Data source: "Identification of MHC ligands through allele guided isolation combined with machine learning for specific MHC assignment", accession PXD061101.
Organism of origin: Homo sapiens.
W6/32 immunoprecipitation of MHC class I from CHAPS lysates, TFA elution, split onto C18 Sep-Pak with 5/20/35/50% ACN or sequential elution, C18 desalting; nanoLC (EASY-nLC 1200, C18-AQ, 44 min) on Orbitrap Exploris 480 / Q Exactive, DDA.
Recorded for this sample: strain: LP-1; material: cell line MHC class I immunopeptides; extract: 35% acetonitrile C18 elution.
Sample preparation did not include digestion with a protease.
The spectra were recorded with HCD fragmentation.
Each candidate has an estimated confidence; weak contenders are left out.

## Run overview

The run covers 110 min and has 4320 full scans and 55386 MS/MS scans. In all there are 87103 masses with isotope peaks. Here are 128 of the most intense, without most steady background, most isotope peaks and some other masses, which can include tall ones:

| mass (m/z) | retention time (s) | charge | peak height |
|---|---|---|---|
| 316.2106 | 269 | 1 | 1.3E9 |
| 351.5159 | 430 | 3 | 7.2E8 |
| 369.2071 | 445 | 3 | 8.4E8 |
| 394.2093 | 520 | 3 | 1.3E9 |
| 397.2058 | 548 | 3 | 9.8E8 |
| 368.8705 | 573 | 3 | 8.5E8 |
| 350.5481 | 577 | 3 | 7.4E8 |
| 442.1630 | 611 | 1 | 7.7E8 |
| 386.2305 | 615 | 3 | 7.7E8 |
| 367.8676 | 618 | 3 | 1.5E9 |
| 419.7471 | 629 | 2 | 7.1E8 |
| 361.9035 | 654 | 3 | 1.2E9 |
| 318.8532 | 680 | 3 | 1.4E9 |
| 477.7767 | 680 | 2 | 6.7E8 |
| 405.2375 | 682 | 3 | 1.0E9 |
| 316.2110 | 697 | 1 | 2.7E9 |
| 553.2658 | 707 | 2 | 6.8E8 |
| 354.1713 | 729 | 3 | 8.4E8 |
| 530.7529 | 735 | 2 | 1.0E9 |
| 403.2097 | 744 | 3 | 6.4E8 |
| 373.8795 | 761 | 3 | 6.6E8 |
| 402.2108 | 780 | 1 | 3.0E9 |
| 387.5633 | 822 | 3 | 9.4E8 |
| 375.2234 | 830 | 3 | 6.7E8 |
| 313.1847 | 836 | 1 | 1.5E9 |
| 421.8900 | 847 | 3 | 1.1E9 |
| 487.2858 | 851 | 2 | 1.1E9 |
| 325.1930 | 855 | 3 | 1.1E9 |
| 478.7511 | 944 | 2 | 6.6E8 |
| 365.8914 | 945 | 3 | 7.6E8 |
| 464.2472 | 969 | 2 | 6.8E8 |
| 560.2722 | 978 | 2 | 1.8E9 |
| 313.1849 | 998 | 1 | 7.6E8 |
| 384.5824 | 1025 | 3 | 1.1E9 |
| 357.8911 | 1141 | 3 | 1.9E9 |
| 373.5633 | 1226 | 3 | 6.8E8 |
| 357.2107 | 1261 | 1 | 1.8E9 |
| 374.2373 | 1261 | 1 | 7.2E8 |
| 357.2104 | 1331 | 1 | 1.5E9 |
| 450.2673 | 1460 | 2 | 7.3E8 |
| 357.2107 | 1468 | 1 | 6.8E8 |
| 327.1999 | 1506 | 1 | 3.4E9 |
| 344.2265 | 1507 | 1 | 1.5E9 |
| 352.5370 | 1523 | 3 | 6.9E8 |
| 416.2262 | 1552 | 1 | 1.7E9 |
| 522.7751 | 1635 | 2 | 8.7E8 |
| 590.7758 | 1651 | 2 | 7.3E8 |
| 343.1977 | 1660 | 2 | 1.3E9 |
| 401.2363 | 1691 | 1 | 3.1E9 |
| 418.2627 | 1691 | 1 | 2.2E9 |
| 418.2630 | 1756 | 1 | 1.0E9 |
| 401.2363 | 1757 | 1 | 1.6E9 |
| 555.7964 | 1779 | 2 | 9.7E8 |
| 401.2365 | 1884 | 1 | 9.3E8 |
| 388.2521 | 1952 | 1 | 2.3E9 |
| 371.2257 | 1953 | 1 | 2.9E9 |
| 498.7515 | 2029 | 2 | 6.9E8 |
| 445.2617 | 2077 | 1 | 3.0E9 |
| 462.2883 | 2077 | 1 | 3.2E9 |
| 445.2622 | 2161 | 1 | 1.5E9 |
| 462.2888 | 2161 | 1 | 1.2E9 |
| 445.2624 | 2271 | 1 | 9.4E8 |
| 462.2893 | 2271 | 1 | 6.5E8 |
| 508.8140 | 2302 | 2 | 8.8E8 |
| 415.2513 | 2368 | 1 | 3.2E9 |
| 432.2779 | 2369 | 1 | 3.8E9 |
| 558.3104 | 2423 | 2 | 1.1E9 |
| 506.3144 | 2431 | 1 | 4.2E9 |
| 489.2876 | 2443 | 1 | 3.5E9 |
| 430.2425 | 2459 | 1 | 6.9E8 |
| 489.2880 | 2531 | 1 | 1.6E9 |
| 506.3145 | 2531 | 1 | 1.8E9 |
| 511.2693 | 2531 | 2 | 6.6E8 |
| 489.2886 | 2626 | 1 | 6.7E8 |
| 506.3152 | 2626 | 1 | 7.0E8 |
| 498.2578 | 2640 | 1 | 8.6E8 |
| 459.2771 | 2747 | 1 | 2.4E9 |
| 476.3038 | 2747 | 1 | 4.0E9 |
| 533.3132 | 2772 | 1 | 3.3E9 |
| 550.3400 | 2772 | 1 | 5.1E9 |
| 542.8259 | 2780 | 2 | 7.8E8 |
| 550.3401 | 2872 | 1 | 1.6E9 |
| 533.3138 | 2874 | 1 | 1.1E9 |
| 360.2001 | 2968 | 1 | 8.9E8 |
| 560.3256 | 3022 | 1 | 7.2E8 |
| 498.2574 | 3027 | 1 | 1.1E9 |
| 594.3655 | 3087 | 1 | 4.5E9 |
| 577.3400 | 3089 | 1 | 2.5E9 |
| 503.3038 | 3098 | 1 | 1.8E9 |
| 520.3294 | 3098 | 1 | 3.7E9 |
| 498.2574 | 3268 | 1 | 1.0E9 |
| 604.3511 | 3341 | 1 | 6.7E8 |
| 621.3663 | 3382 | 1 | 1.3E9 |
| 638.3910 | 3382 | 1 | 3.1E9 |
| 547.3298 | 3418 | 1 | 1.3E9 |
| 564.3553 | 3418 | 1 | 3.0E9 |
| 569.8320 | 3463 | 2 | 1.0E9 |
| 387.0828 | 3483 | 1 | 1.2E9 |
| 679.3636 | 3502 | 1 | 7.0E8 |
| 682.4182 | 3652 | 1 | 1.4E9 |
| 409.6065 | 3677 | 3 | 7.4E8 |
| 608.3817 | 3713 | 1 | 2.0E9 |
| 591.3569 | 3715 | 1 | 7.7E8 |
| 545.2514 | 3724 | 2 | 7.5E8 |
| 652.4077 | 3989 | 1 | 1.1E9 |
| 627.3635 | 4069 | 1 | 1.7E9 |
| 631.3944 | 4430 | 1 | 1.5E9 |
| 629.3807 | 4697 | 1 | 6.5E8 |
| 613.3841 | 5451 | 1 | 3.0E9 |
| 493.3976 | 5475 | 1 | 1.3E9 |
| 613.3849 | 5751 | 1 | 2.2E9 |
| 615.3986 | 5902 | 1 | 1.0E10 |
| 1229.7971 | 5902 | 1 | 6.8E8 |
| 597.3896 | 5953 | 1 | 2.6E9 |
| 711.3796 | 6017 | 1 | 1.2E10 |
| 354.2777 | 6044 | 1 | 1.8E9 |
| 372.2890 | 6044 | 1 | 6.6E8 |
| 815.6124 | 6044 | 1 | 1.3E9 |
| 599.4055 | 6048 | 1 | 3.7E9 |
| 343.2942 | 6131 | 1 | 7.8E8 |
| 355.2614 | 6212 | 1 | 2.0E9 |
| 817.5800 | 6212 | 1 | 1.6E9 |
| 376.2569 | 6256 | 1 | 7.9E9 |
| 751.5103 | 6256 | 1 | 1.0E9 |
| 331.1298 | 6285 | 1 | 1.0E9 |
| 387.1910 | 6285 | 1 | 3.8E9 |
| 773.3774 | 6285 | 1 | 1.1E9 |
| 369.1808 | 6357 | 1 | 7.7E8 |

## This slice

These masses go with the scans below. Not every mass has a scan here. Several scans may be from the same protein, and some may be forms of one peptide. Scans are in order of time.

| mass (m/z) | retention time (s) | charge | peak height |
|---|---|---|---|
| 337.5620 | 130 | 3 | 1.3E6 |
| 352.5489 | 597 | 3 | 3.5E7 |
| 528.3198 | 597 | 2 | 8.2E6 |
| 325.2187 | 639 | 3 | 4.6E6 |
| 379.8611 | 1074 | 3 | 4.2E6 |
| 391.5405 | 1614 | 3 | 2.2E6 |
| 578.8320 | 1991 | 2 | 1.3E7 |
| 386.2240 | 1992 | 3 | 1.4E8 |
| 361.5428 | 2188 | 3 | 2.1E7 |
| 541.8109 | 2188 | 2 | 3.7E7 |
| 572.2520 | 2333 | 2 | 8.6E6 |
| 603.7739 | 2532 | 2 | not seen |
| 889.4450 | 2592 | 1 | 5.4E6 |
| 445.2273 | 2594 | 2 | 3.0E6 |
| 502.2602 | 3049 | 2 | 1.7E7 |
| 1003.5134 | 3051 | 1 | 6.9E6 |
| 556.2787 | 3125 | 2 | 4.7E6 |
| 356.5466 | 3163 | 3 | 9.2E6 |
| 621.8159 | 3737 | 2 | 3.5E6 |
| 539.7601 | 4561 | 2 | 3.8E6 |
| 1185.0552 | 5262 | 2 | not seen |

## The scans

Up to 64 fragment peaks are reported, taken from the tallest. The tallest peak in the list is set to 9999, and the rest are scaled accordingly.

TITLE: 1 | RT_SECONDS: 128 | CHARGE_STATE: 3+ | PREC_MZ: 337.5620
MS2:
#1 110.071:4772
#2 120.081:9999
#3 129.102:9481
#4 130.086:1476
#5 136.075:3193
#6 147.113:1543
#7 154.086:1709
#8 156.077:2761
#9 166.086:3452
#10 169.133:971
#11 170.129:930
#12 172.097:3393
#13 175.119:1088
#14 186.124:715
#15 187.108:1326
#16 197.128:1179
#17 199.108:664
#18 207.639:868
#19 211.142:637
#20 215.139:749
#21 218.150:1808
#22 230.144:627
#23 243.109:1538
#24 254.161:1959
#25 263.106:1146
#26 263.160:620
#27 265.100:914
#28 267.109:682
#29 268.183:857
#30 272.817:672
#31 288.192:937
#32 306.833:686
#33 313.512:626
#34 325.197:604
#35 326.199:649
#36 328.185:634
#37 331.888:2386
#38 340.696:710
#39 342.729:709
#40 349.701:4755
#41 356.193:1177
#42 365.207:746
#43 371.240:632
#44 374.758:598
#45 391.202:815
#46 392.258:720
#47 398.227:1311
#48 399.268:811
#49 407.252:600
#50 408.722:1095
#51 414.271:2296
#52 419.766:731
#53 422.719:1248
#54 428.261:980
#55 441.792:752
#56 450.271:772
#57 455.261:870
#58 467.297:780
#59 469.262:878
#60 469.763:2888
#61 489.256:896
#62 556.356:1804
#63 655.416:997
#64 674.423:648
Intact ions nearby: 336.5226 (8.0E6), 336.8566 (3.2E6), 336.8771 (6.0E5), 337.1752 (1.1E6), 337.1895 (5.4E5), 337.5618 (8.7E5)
Marked peaks:
147.11,y1
218.15,y2
414.27,y4
207.64,y4(2+)
655.42,y6
392.26,y7(2+)
441.79,y8(2+)
129.10,y1-18
130.09,y1-17
211.14,b2-17
331.89,precursor-17(3+)
Possible identities:
#1 KVKIQPVAK (strong, 90%)
Source protein: Enhancer of mRNA-decapping protein 4 (EDC4, Q6P2E9)

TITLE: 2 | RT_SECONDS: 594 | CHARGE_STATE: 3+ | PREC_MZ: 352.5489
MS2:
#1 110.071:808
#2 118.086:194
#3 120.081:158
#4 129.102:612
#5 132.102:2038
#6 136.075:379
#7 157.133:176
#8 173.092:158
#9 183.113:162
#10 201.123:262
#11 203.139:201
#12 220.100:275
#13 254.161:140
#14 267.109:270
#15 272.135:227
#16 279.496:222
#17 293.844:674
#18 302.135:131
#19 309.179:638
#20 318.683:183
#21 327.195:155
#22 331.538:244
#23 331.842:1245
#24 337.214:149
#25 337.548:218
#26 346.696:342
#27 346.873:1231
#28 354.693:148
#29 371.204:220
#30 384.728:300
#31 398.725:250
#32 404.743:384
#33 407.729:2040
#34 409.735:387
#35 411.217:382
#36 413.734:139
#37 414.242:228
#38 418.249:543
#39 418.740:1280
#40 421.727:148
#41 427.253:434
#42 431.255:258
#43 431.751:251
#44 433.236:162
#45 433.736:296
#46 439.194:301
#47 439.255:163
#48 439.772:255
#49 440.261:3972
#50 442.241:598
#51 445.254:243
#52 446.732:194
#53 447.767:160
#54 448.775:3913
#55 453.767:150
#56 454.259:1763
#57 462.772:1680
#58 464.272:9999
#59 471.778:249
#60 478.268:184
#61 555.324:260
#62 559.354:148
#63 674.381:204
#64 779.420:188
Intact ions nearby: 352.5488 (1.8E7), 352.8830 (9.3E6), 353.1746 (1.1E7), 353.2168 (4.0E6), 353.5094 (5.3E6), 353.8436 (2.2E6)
Marked peaks:
132.10,y1
203.14,y2
559.35,y5
674.38,y6
464.27,y8(2+)
327.20,b5(2+)
427.25,b7(2+)
462.77,b8(2+)
318.68,b5-17(2+)
418.25,b7-18(2+)
418.74,b7-17(2+)
453.77,b8-18(2+)
454.26,b8-17(2+)
346.87,precursor-17(3+)
183.11,internal IS-18
201.12,internal IS
254.16,internal PR
272.14,internal RD
Possible identities:
#1 KPRDRISAI (very strong, 99%)
Source protein: Glycerophosphodiester phosphodiesterase 1 (GDE1, Q9NZC3)

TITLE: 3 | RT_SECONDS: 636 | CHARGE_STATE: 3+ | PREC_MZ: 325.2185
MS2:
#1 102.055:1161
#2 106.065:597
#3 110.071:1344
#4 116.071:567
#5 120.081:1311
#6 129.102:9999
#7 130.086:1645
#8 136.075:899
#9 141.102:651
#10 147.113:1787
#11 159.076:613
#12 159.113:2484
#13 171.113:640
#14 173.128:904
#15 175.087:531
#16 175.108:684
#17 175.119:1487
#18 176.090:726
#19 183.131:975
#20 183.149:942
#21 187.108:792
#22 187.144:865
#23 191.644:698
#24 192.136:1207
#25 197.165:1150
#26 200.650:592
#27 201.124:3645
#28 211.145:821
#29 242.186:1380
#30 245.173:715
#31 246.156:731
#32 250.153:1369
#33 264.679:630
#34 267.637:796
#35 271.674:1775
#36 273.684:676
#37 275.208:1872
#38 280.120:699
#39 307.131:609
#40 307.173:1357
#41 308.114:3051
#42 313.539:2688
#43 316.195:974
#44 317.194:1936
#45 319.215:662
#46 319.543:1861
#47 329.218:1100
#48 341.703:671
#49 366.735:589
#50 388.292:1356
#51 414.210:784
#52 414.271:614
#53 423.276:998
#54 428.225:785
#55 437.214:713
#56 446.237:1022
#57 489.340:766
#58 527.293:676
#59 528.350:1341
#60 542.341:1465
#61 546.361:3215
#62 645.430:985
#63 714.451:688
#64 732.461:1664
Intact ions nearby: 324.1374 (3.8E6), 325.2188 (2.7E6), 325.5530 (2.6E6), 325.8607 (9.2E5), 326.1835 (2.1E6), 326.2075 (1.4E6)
Marked peaks:
147.11,y1
275.21,y2
388.29,y3
489.34,y4
245.17,y4(2+)
546.36,y5
273.68,y5(2+)
645.43,y6
732.46,y7
366.74,y7(2+)
423.28,y8(2+)
242.19,b2
329.22,b3
414.27,b8(2+)
129.10,y1-18
130.09,y1-17
528.35,y5-18
264.68,y5-18(2+)
714.45,y7-18
319.22,precursor-18(3+)
319.54,precursor-17(3+)
Possible identities:
#1 KLSVGTLKK (very strong, 99%)
Source protein: Pseudouridylate synthase RPUSD4, mitochondrial (RPUSD4, Q96CM3)

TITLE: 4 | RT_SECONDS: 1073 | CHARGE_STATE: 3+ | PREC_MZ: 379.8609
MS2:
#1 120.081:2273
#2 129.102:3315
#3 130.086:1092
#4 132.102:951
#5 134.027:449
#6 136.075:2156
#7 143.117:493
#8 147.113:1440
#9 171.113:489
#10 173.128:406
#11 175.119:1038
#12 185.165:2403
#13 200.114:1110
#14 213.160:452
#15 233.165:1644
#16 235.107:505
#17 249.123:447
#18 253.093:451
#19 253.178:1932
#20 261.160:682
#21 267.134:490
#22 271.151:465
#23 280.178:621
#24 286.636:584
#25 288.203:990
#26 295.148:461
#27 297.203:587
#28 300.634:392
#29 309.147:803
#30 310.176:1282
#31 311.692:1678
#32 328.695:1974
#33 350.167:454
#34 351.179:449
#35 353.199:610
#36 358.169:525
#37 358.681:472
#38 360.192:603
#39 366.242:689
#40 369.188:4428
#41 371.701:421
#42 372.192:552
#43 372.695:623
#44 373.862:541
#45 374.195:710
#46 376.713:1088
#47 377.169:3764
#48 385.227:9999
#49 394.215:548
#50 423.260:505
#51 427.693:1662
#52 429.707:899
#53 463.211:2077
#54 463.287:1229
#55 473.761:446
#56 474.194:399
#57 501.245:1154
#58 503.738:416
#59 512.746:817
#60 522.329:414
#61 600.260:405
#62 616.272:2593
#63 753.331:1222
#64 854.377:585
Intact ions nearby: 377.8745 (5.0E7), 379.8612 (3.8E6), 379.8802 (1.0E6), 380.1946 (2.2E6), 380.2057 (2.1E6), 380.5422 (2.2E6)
Marked peaks:
175.12,y1
501.25,y3
616.27,y4
753.33,y5
377.17,y5(2+)
854.38,y6
427.69,y6(2+)
463.21,y7(2+)
512.75,y8(2+)
213.16,b2
503.74,y8-18(2+)
185.17,a2
373.86,precursor-18(3+)
136.08,Imm-Y
374.20,precursor-18(3+) M+1
Possible identities:
#1 LVATHDYYR (very strong, 99%)
Source protein: Pancreatic progenitor cell differentiation and proliferation factor (PPDPF, Q9H3Y8)

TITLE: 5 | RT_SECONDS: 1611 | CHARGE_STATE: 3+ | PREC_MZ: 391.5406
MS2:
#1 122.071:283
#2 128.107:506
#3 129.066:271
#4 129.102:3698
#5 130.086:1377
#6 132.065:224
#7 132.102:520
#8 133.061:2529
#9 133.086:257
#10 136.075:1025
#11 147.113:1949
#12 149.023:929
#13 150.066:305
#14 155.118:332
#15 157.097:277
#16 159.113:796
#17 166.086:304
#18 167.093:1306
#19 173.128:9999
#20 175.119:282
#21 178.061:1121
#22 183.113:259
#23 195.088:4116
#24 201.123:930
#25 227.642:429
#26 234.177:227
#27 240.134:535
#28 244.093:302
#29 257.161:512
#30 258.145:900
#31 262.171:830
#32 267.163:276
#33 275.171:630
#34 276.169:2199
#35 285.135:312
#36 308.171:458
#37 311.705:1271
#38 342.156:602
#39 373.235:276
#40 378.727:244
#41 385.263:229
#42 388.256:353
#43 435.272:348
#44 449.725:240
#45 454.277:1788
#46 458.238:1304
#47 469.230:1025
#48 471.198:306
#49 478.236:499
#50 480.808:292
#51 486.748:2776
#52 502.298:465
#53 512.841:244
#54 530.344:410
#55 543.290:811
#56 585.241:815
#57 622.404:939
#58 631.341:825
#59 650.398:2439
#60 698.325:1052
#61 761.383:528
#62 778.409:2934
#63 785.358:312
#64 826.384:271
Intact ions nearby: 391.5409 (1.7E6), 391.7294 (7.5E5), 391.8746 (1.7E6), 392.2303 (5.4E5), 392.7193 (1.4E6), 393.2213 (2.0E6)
Marked peaks:
147.11,y1
275.17,y2
388.26,y3
502.30,y4
631.34,y5
778.41,y6
458.24,y7(2+)
486.75,y8(2+)
543.29,y9(2+)
201.12,b2
258.15,b3
785.36,b7
449.73,b8(2+)
129.10,y1-18
130.09,y1-17
257.16,y2-18
761.38,y6-17
478.24,y8-17(2+)
183.11,b2-18
240.13,b3-18
173.13,a2
167.09,internal GH-28
195.09,internal GH
244.09,internal EN
285.14,internal HF
308.17,internal LGH
342.16,internal GHF
471.20,internal GHFE
Possible identities:
#1 SLGHFENLQK (very strong, 99%)
Source protein: Cip1-interacting zinc finger protein (CIZ1, Q9ULV3)

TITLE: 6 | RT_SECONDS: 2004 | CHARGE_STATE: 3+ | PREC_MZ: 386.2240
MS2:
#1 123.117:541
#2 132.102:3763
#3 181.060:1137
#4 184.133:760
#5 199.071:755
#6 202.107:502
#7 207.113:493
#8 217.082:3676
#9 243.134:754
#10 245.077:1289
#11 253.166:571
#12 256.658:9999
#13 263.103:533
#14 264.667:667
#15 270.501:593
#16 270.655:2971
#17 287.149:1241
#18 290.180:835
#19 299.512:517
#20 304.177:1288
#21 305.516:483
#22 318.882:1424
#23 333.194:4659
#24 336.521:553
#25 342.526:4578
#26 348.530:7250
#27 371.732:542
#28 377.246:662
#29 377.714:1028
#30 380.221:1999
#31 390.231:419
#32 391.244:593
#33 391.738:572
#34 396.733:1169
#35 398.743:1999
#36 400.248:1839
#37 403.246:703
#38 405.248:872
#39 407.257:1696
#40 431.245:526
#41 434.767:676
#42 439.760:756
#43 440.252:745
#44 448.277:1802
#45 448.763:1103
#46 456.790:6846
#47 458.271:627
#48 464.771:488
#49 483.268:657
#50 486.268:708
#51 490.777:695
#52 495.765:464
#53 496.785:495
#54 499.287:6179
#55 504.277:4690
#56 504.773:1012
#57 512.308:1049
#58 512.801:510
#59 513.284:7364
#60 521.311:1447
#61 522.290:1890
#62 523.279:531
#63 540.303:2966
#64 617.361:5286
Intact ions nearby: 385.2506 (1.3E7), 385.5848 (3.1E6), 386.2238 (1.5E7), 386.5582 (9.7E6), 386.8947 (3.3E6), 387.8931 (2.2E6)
Marked peaks:
132.10,y1
504.28,y4
617.36,y5
377.71,y6(2+)
304.18,b2
403.25,b3
540.30,b4
270.66,b4(2+)
405.25,b6(2+)
448.76,b7(2+)
513.28,b8(2+)
243.13,y2-18
486.27,y4-18
496.79,y8-17(2+)
287.15,b2-17
522.29,b4-18
523.28,b4-17
396.73,b6-17(2+)
439.76,b7-18(2+)
440.25,b7-17(2+)
504.77,b8-17(2+)
512.31,a4
380.22,precursor-18(3+)
Possible identities:
#1 FRVHIRSEL (very strong, 99%)
Source protein: Protein diaphanous homolog 1 (DIAPH1, O60610)

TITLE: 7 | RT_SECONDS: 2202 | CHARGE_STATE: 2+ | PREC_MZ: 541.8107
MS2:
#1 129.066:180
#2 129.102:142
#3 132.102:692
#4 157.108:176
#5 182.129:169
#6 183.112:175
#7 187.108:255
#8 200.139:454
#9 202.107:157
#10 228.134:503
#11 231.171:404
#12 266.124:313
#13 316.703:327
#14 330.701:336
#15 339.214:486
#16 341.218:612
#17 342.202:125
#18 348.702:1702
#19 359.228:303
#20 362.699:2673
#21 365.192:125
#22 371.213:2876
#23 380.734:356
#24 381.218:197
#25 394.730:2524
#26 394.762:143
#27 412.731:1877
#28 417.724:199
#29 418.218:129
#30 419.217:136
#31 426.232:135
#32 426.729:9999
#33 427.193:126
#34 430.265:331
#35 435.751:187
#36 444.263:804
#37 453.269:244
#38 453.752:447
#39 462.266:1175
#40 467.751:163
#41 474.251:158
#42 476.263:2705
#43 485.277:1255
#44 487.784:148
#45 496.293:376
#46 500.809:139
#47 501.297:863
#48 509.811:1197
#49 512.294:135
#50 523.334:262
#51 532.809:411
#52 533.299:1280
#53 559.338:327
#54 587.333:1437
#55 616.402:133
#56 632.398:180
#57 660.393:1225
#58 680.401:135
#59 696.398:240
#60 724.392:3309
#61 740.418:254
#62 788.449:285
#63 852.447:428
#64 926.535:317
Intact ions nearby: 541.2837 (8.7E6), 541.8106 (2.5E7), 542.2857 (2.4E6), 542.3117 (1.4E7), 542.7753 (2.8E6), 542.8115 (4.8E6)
Marked peaks:
132.10,y1
231.17,y2
359.23,y3
474.25,b4
587.33,b5
724.39,b6
362.70,b6(2+)
852.45,b7
426.73,b7(2+)
476.26,b8(2+)
341.22,y3-18
342.20,y3-17
523.33,b5-64
660.39,b6-64
788.45,b7-64
417.72,b7-18(2+)
418.22,b7-17(2+)
467.75,b8-17(2+)
559.34,a5
696.40,a6
509.81,precursor-64(2+)
532.81,precursor-18(2+)
533.30,precursor-17(2+)
200.14,internal QV-28
228.13,internal QV
266.12,internal HQ
365.19,internal HQV
Possible identities:
#1 M[Oxidation]RLGLHQVL (very strong, 99%)
Source protein: Protein diaphanous homolog 1 (DIAPH1, O60610)

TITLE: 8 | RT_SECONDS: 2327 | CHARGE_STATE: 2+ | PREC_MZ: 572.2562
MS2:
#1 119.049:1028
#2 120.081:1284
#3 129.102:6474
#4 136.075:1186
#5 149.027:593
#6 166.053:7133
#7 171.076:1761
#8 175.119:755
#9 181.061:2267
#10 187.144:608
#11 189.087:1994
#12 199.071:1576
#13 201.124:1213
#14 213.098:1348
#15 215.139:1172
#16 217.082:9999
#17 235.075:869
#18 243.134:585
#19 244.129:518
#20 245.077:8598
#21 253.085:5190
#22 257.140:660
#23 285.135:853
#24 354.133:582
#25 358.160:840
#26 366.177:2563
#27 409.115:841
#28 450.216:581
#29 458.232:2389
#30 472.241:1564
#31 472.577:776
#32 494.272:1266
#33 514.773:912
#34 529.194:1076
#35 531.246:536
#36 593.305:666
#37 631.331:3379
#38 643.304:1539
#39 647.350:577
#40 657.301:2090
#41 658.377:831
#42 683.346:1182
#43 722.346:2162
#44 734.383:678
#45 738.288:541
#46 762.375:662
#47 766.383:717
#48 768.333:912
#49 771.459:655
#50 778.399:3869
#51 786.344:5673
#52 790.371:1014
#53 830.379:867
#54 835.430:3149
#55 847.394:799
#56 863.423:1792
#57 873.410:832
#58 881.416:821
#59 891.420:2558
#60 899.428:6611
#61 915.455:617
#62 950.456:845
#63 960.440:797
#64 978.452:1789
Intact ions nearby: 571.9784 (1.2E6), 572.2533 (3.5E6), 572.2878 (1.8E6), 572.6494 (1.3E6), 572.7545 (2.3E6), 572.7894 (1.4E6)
Marked peaks:
166.05,y1
253.09,y2
354.13,y3
657.30,y5
786.34,y6
899.43,y7
450.22,y7(2+)
245.08,b2
358.16,b3
643.30,b5
790.37,b6
891.42,b7
978.45,b8
189.09,y2-64
235.08,y2-18
593.31,y5-64
722.35,y6-64
768.33,y6-18
835.43,y7-64
881.42,y7-18
873.41,b7-18
960.44,b8-18
217.08,a2
762.38,a6
863.42,a7
950.46,a8
215.14,internal EL-28
243.13,internal EL
120.08,Imm-F
Possible identities:
#1 DELERFTSM[Oxidation] (strong, 90%)
Source protein: Protein diaphanous homolog 1 (DIAPH1, O60610)

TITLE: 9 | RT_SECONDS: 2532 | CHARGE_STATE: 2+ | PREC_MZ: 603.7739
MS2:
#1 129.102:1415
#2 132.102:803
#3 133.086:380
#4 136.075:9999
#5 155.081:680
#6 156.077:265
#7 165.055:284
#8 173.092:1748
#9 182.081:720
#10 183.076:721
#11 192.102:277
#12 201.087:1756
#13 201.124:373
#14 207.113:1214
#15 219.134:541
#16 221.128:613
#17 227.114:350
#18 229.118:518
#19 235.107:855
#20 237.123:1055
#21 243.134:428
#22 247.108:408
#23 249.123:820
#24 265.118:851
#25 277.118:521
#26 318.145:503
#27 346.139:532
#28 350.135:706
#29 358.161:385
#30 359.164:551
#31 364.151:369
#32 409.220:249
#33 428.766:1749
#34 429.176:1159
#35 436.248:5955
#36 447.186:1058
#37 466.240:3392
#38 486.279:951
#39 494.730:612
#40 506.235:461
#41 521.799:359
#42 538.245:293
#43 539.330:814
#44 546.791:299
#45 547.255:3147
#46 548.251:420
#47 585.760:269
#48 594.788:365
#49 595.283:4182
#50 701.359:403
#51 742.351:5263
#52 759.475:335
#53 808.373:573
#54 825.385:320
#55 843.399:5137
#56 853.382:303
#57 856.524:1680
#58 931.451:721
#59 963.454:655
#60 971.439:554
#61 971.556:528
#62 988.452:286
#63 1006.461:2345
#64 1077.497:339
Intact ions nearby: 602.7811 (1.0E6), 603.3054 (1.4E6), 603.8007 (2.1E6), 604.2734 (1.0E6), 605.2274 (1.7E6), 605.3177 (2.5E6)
Marked peaks:
182.08,y1
409.22,y3
466.24,y4
595.28,y5
742.35,y6
843.40,y7
1006.46,y8
1077.50,y9
201.09,b2
364.15,b3
825.39,y7-18
988.45,y8-18
494.73,y8-18(2+)
183.08,b2-18
346.14,b3-18
447.19,b4-18
173.09,a2
207.11,internal AY-28
221.13,internal TF-28
235.11,internal AY
237.12,internal YT-28
247.11,internal YT-18
249.12,internal TF
265.12,internal YT
277.12,internal FE
136.08,Imm-Y
Possible identities:
#1 EAYTFEGARY (very strong, 99%)
Source protein: Pleckstrin homology domain-containing family A member 5 (PLEKHA5, Q9HAU0)

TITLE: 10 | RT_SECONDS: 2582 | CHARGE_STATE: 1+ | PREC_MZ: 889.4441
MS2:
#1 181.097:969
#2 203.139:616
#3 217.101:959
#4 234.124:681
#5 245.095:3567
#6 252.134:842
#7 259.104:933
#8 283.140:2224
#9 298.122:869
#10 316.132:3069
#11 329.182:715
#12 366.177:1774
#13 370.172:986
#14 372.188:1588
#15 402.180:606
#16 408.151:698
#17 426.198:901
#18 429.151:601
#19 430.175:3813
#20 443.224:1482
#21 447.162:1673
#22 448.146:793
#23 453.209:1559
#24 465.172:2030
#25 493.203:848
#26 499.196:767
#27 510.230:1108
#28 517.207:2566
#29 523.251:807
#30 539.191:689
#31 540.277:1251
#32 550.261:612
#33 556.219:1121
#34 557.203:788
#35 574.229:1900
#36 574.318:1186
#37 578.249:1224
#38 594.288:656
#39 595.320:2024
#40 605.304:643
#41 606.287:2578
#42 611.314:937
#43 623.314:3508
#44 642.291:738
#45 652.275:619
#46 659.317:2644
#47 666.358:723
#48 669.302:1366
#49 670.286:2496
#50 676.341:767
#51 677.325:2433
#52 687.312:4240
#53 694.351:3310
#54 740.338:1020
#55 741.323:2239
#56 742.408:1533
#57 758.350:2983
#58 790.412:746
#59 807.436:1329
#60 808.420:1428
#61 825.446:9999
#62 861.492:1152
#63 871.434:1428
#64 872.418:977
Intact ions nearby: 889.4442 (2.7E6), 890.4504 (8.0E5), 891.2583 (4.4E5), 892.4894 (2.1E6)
Marked peaks:
203.14,y2
574.32,y6
742.41,y8
245.10,b2
316.13,b3
430.18,b4
517.21,b5
574.23,b6
687.31,b7
758.35,b8
181.10,b2-64
252.13,b3-64
366.18,b4-64
453.21,b5-64
499.20,b5-18
510.23,b6-64
556.22,b6-18
557.20,b6-17
623.31,b7-64
669.30,b7-18
670.29,b7-17
694.35,b8-64
740.34,b8-18
741.32,b8-17
217.10,a2
402.18,a4
659.32,a7
825.45,precursor-64
871.43,precursor-18
872.42,precursor-17
259.10,internal NSG
283.14,internal PAN
329.18,internal SGLA
370.17,internal PANS
372.19,internal NSGL
540.28,internal PANSGL
Possible identities:
#1 M[Oxidation]PANSGLAL (very strong, 99%)
Source protein: Zinc finger C3H1 domain-containing protein (ZFC3H1, O60293)

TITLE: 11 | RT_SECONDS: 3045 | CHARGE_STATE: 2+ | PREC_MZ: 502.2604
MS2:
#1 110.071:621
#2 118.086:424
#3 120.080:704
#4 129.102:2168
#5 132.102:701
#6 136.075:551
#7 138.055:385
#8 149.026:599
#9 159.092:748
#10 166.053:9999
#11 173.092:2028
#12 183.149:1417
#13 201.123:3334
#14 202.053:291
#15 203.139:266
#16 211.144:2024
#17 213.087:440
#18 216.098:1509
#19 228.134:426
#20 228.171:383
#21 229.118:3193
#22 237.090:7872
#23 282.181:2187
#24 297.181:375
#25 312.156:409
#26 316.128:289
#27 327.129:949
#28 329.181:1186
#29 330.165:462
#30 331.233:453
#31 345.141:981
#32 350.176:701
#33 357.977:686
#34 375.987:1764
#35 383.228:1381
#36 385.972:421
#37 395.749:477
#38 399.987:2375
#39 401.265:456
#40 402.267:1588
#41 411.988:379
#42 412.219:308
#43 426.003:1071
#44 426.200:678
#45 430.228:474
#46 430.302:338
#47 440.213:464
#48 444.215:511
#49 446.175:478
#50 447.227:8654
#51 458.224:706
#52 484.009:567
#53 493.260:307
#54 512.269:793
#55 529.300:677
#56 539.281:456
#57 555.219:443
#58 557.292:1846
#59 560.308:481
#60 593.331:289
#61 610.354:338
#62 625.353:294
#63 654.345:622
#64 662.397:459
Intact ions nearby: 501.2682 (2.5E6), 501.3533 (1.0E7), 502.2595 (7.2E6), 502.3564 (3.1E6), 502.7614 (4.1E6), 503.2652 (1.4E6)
Marked peaks:
166.05,y1
237.09,y2
350.18,y3
447.23,y4
560.31,y5
229.12,b2
330.17,b3
557.29,b5
654.35,b6
173.09,y2-64
383.23,y4-64
610.35,y6-64
312.16,b3-18
426.20,b4-18
539.28,b5-18
201.12,a2
529.30,a5
183.15,internal LP-28
211.14,internal LP
216.10,internal TN
228.13,internal NL
282.18,internal PLA
327.13,internal ETN-18
329.18,internal TNL
345.14,internal ETN
458.22,internal ETNL
Possible identities:
#1 VETNLPLAM[Oxidation] (very strong, 99%)
Source protein: Transportin-3 (TNPO3, Q9Y5L0)

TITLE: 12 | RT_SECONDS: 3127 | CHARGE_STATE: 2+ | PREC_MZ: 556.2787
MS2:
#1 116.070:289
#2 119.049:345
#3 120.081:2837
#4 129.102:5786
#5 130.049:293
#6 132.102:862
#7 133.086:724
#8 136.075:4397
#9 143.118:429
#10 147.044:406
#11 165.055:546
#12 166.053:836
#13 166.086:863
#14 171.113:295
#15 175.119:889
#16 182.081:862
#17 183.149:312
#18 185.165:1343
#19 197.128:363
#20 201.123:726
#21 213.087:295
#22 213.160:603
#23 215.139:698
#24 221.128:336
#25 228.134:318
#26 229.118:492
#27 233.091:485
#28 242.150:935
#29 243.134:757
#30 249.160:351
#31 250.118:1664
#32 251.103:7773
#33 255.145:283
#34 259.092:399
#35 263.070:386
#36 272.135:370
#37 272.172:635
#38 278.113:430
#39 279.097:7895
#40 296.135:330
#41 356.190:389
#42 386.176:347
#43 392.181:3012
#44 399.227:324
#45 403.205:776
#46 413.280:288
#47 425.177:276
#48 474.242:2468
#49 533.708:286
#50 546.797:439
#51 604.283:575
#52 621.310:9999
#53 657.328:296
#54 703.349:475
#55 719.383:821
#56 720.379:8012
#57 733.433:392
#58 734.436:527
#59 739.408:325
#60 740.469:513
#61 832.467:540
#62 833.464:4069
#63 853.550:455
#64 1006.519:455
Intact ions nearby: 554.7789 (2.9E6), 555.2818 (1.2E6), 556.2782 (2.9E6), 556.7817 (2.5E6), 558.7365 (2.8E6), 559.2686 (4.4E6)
Marked peaks:
175.12,y1
403.21,y3
474.24,y4
621.31,y5
720.38,y6
833.46,y7
279.10,b2
392.18,b3
272.14,y2-17
386.18,y3-17
604.28,y5-17
703.35,y6-17
251.10,a2
185.17,internal LV-28
213.16,internal LV
120.08,Imm-F
136.08,Imm-Y
Possible identities:
#1 DYLVFANNR (very strong, 99%)
Source protein: Zinc finger C3H1 domain-containing protein (ZFC3H1, O60293)

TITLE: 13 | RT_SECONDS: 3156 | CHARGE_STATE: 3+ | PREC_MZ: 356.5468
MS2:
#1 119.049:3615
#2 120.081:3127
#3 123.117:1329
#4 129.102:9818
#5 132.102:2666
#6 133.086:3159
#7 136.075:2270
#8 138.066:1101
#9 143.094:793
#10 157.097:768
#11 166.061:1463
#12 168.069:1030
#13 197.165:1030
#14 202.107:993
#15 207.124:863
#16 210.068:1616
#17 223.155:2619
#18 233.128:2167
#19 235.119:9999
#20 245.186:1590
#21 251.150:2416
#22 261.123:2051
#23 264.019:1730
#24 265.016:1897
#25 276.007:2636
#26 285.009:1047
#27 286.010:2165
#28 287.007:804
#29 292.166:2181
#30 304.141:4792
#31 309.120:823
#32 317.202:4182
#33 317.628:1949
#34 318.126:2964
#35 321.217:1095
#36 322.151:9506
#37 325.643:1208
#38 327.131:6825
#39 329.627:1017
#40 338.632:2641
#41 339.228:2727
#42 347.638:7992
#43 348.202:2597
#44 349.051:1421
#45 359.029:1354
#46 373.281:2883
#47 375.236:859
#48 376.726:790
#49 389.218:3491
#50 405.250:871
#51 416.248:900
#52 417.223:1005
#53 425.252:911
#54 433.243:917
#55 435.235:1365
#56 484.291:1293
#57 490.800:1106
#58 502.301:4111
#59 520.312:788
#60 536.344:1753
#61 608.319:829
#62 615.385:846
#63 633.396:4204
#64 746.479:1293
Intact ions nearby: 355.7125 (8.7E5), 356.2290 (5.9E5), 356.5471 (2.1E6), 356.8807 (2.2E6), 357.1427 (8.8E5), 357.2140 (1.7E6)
Marked peaks:
132.10,y1
245.19,y2
373.28,y3
536.34,y4
633.40,y5
317.20,y5(2+)
746.48,y6
490.80,y8(2+)
322.15,b3
435.24,b4
304.14,b3-18
417.22,b4-18
157.10,a2
348.20,internal PHI
389.22,internal PYK
405.25,internal YKL
502.30,internal IPYK
608.32,internal PHIPY
136.08,Imm-Y
Possible identities:
#1 SPHIPYKLL (very strong, 99%)
Source protein: Ubiquitin carboxyl-terminal hydrolase 22 (USP22, Q9UPT9)

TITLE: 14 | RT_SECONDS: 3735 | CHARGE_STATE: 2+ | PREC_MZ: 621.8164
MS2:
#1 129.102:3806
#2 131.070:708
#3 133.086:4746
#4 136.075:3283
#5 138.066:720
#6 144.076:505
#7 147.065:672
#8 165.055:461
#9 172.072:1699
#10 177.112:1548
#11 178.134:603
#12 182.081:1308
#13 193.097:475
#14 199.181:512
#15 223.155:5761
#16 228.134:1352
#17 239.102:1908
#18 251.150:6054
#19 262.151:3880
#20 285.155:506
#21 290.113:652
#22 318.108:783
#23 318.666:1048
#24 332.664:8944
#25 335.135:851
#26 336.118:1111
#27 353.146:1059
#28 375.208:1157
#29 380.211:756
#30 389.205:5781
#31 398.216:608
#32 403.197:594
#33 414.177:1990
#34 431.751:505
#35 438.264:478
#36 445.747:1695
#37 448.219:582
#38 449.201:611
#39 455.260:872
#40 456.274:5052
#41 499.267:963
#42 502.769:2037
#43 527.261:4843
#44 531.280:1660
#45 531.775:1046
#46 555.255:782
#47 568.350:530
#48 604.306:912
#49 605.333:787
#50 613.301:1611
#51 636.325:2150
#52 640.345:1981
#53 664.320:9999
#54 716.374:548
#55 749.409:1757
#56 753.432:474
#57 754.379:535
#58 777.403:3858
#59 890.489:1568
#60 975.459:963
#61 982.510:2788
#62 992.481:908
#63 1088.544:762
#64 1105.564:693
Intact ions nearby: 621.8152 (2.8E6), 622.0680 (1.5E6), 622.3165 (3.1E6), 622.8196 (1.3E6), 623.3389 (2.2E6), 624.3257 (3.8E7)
Marked peaks:
182.08,y1
239.10,y2
353.15,y3
716.37,y6
992.48,y8
1105.56,y9
251.15,b2
398.22,b3
527.26,b4
664.32,b5
332.66,b5(2+)
777.40,b6
389.21,b6(2+)
890.49,b7
445.75,b7(2+)
502.77,b8(2+)
531.28,b9(2+)
335.14,y3-18
336.12,y3-17
448.22,y4-18
449.20,y4-17
975.46,y8-17
1088.54,y9-17
380.21,b3-18
223.16,a2
499.27,a4
636.33,a5
749.41,a6
613.30,precursor-17(2+)
144.08,internal NG-28
172.07,internal NG
228.13,internal LN
285.16,internal LNG
414.18,internal FEH
136.08,Imm-Y
Possible identities:
#1 HLFEHILNGY (very strong, 99%)
Source protein: WD repeat-containing protein 43 (WDR43, Q15061)

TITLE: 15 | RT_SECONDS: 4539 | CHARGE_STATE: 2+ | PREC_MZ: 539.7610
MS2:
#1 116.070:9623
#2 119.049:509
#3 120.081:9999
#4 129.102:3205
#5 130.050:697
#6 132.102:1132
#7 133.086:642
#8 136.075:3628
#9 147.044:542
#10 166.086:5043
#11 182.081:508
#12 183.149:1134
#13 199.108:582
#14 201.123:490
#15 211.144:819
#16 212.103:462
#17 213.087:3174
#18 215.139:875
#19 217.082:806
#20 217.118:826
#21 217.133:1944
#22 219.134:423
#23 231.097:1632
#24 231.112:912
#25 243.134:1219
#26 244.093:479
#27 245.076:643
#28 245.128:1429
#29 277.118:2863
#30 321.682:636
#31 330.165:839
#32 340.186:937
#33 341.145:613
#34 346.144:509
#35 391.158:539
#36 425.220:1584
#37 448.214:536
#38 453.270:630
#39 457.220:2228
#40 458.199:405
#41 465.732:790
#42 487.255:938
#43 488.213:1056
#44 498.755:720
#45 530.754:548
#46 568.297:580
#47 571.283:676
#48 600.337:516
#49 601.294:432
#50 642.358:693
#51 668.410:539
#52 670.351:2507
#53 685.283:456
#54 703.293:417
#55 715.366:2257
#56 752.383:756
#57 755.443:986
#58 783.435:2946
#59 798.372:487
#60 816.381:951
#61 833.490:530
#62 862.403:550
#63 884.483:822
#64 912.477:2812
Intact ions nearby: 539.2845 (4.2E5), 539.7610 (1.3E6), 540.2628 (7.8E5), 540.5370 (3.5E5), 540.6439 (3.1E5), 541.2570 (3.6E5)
Marked peaks:
116.07,y1
217.12,y2
245.13,b2
487.26,b4
600.34,b5
715.37,b6
862.40,b7
199.11,y2-18
346.14,y3-18
703.29,y6-18
816.38,y7-18
217.13,a2
530.75,precursor-18(2+)
340.19,internal PLE
453.27,internal PLEL
568.30,internal PLELD
120.08,Imm-F
Possible identities:
#1 FPLELDM[Oxidation]TP (strong, 95%)
Source protein: Ubiquitin carboxyl-terminal hydrolase 22 (USP22, Q9UPT9) (or a close relative)

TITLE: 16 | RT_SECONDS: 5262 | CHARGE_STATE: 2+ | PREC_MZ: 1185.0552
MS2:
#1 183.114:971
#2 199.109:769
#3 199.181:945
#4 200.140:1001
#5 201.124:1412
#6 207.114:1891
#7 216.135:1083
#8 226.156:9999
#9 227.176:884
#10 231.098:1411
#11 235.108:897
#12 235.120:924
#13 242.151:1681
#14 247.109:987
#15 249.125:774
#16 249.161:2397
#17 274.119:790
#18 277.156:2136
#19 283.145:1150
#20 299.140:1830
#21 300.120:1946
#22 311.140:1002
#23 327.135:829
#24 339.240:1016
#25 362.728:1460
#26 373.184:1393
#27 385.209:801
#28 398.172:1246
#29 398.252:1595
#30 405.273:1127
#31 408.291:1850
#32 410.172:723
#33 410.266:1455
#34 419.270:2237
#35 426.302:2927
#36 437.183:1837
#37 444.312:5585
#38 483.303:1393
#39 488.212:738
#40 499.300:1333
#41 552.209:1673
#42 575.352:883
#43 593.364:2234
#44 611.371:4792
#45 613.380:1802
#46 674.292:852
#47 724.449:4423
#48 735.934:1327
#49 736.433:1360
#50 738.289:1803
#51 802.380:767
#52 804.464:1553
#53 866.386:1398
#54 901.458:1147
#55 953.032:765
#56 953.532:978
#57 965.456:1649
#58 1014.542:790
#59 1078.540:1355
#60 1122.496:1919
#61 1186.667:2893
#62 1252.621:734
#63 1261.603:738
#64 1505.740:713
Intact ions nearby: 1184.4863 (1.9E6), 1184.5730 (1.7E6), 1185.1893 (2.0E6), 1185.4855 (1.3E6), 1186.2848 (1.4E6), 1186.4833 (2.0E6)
Marked peaks: none made
Possible identities: no peptide assigned

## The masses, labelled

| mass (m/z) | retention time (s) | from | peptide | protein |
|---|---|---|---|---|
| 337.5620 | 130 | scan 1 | KVKIQPVAK | EDC4 |
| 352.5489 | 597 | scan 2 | KPRDRISAI | GDE1 |
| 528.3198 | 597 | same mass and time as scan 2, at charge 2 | KPRDRISAI | GDE1 |
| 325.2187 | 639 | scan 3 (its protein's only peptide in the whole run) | KLSVGTLKK | RPUSD4 (rests on one peptide) |
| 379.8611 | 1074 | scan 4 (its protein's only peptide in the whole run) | LVATHDYYR | PPDPF (rests on one peptide) |
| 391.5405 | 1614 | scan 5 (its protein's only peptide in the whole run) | SLGHFENLQK | CIZ1 (rests on one peptide) |
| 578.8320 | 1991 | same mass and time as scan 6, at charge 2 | FRVHIRSEL | DIAPH1 |
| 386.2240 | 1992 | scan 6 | FRVHIRSEL | DIAPH1 |
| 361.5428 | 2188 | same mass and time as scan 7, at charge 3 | M[Oxidation]RLGLHQVL | DIAPH1 |
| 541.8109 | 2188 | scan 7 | M[Oxidation]RLGLHQVL | DIAPH1 |
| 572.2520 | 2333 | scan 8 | DELERFTSM[Oxidation] | DIAPH1 |
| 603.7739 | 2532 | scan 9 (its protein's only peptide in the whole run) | EAYTFEGARY | PLEKHA5 (rests on one peptide) |
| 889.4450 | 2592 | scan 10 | M[Oxidation]PANSGLAL | ZFC3H1 |
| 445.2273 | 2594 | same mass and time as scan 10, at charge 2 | M[Oxidation]PANSGLAL | ZFC3H1 |
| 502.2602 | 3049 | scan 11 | VETNLPLAM[Oxidation] | TNPO3 |
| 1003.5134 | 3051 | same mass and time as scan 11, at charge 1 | VETNLPLAM[Oxidation] | TNPO3 |
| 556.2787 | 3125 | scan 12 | DYLVFANNR | ZFC3H1 |
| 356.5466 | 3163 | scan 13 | SPHIPYKLL | USP22 |
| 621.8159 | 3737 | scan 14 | HLFEHILNGY | WDR43 |
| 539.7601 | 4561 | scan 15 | FPLELDM[Oxidation]TP | USP22 (or a close relative) |
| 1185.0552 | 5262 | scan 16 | unlabelled | - |

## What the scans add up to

- Scans 6, 7 and 8: 3 peptides of Protein diaphanous homolog 1 (DIAPH1, O60610). These scans cover residues 47-55 and 330-347 of its 1272 residues.
- Scans 10 and 12: 2 peptides of Zinc finger C3H1 domain-containing protein (ZFC3H1, O60293). These scans cover residues 1787-1795 and 1867-1875 of its 1989 residues.
- Scans 13 and 15: 2 peptides of Ubiquitin carboxyl-terminal hydrolase 22 (USP22, Q9UPT9). These scans cover residues 237-245 and 428-436 of its 525 residues. 1 of the peptides could also come from a close relative.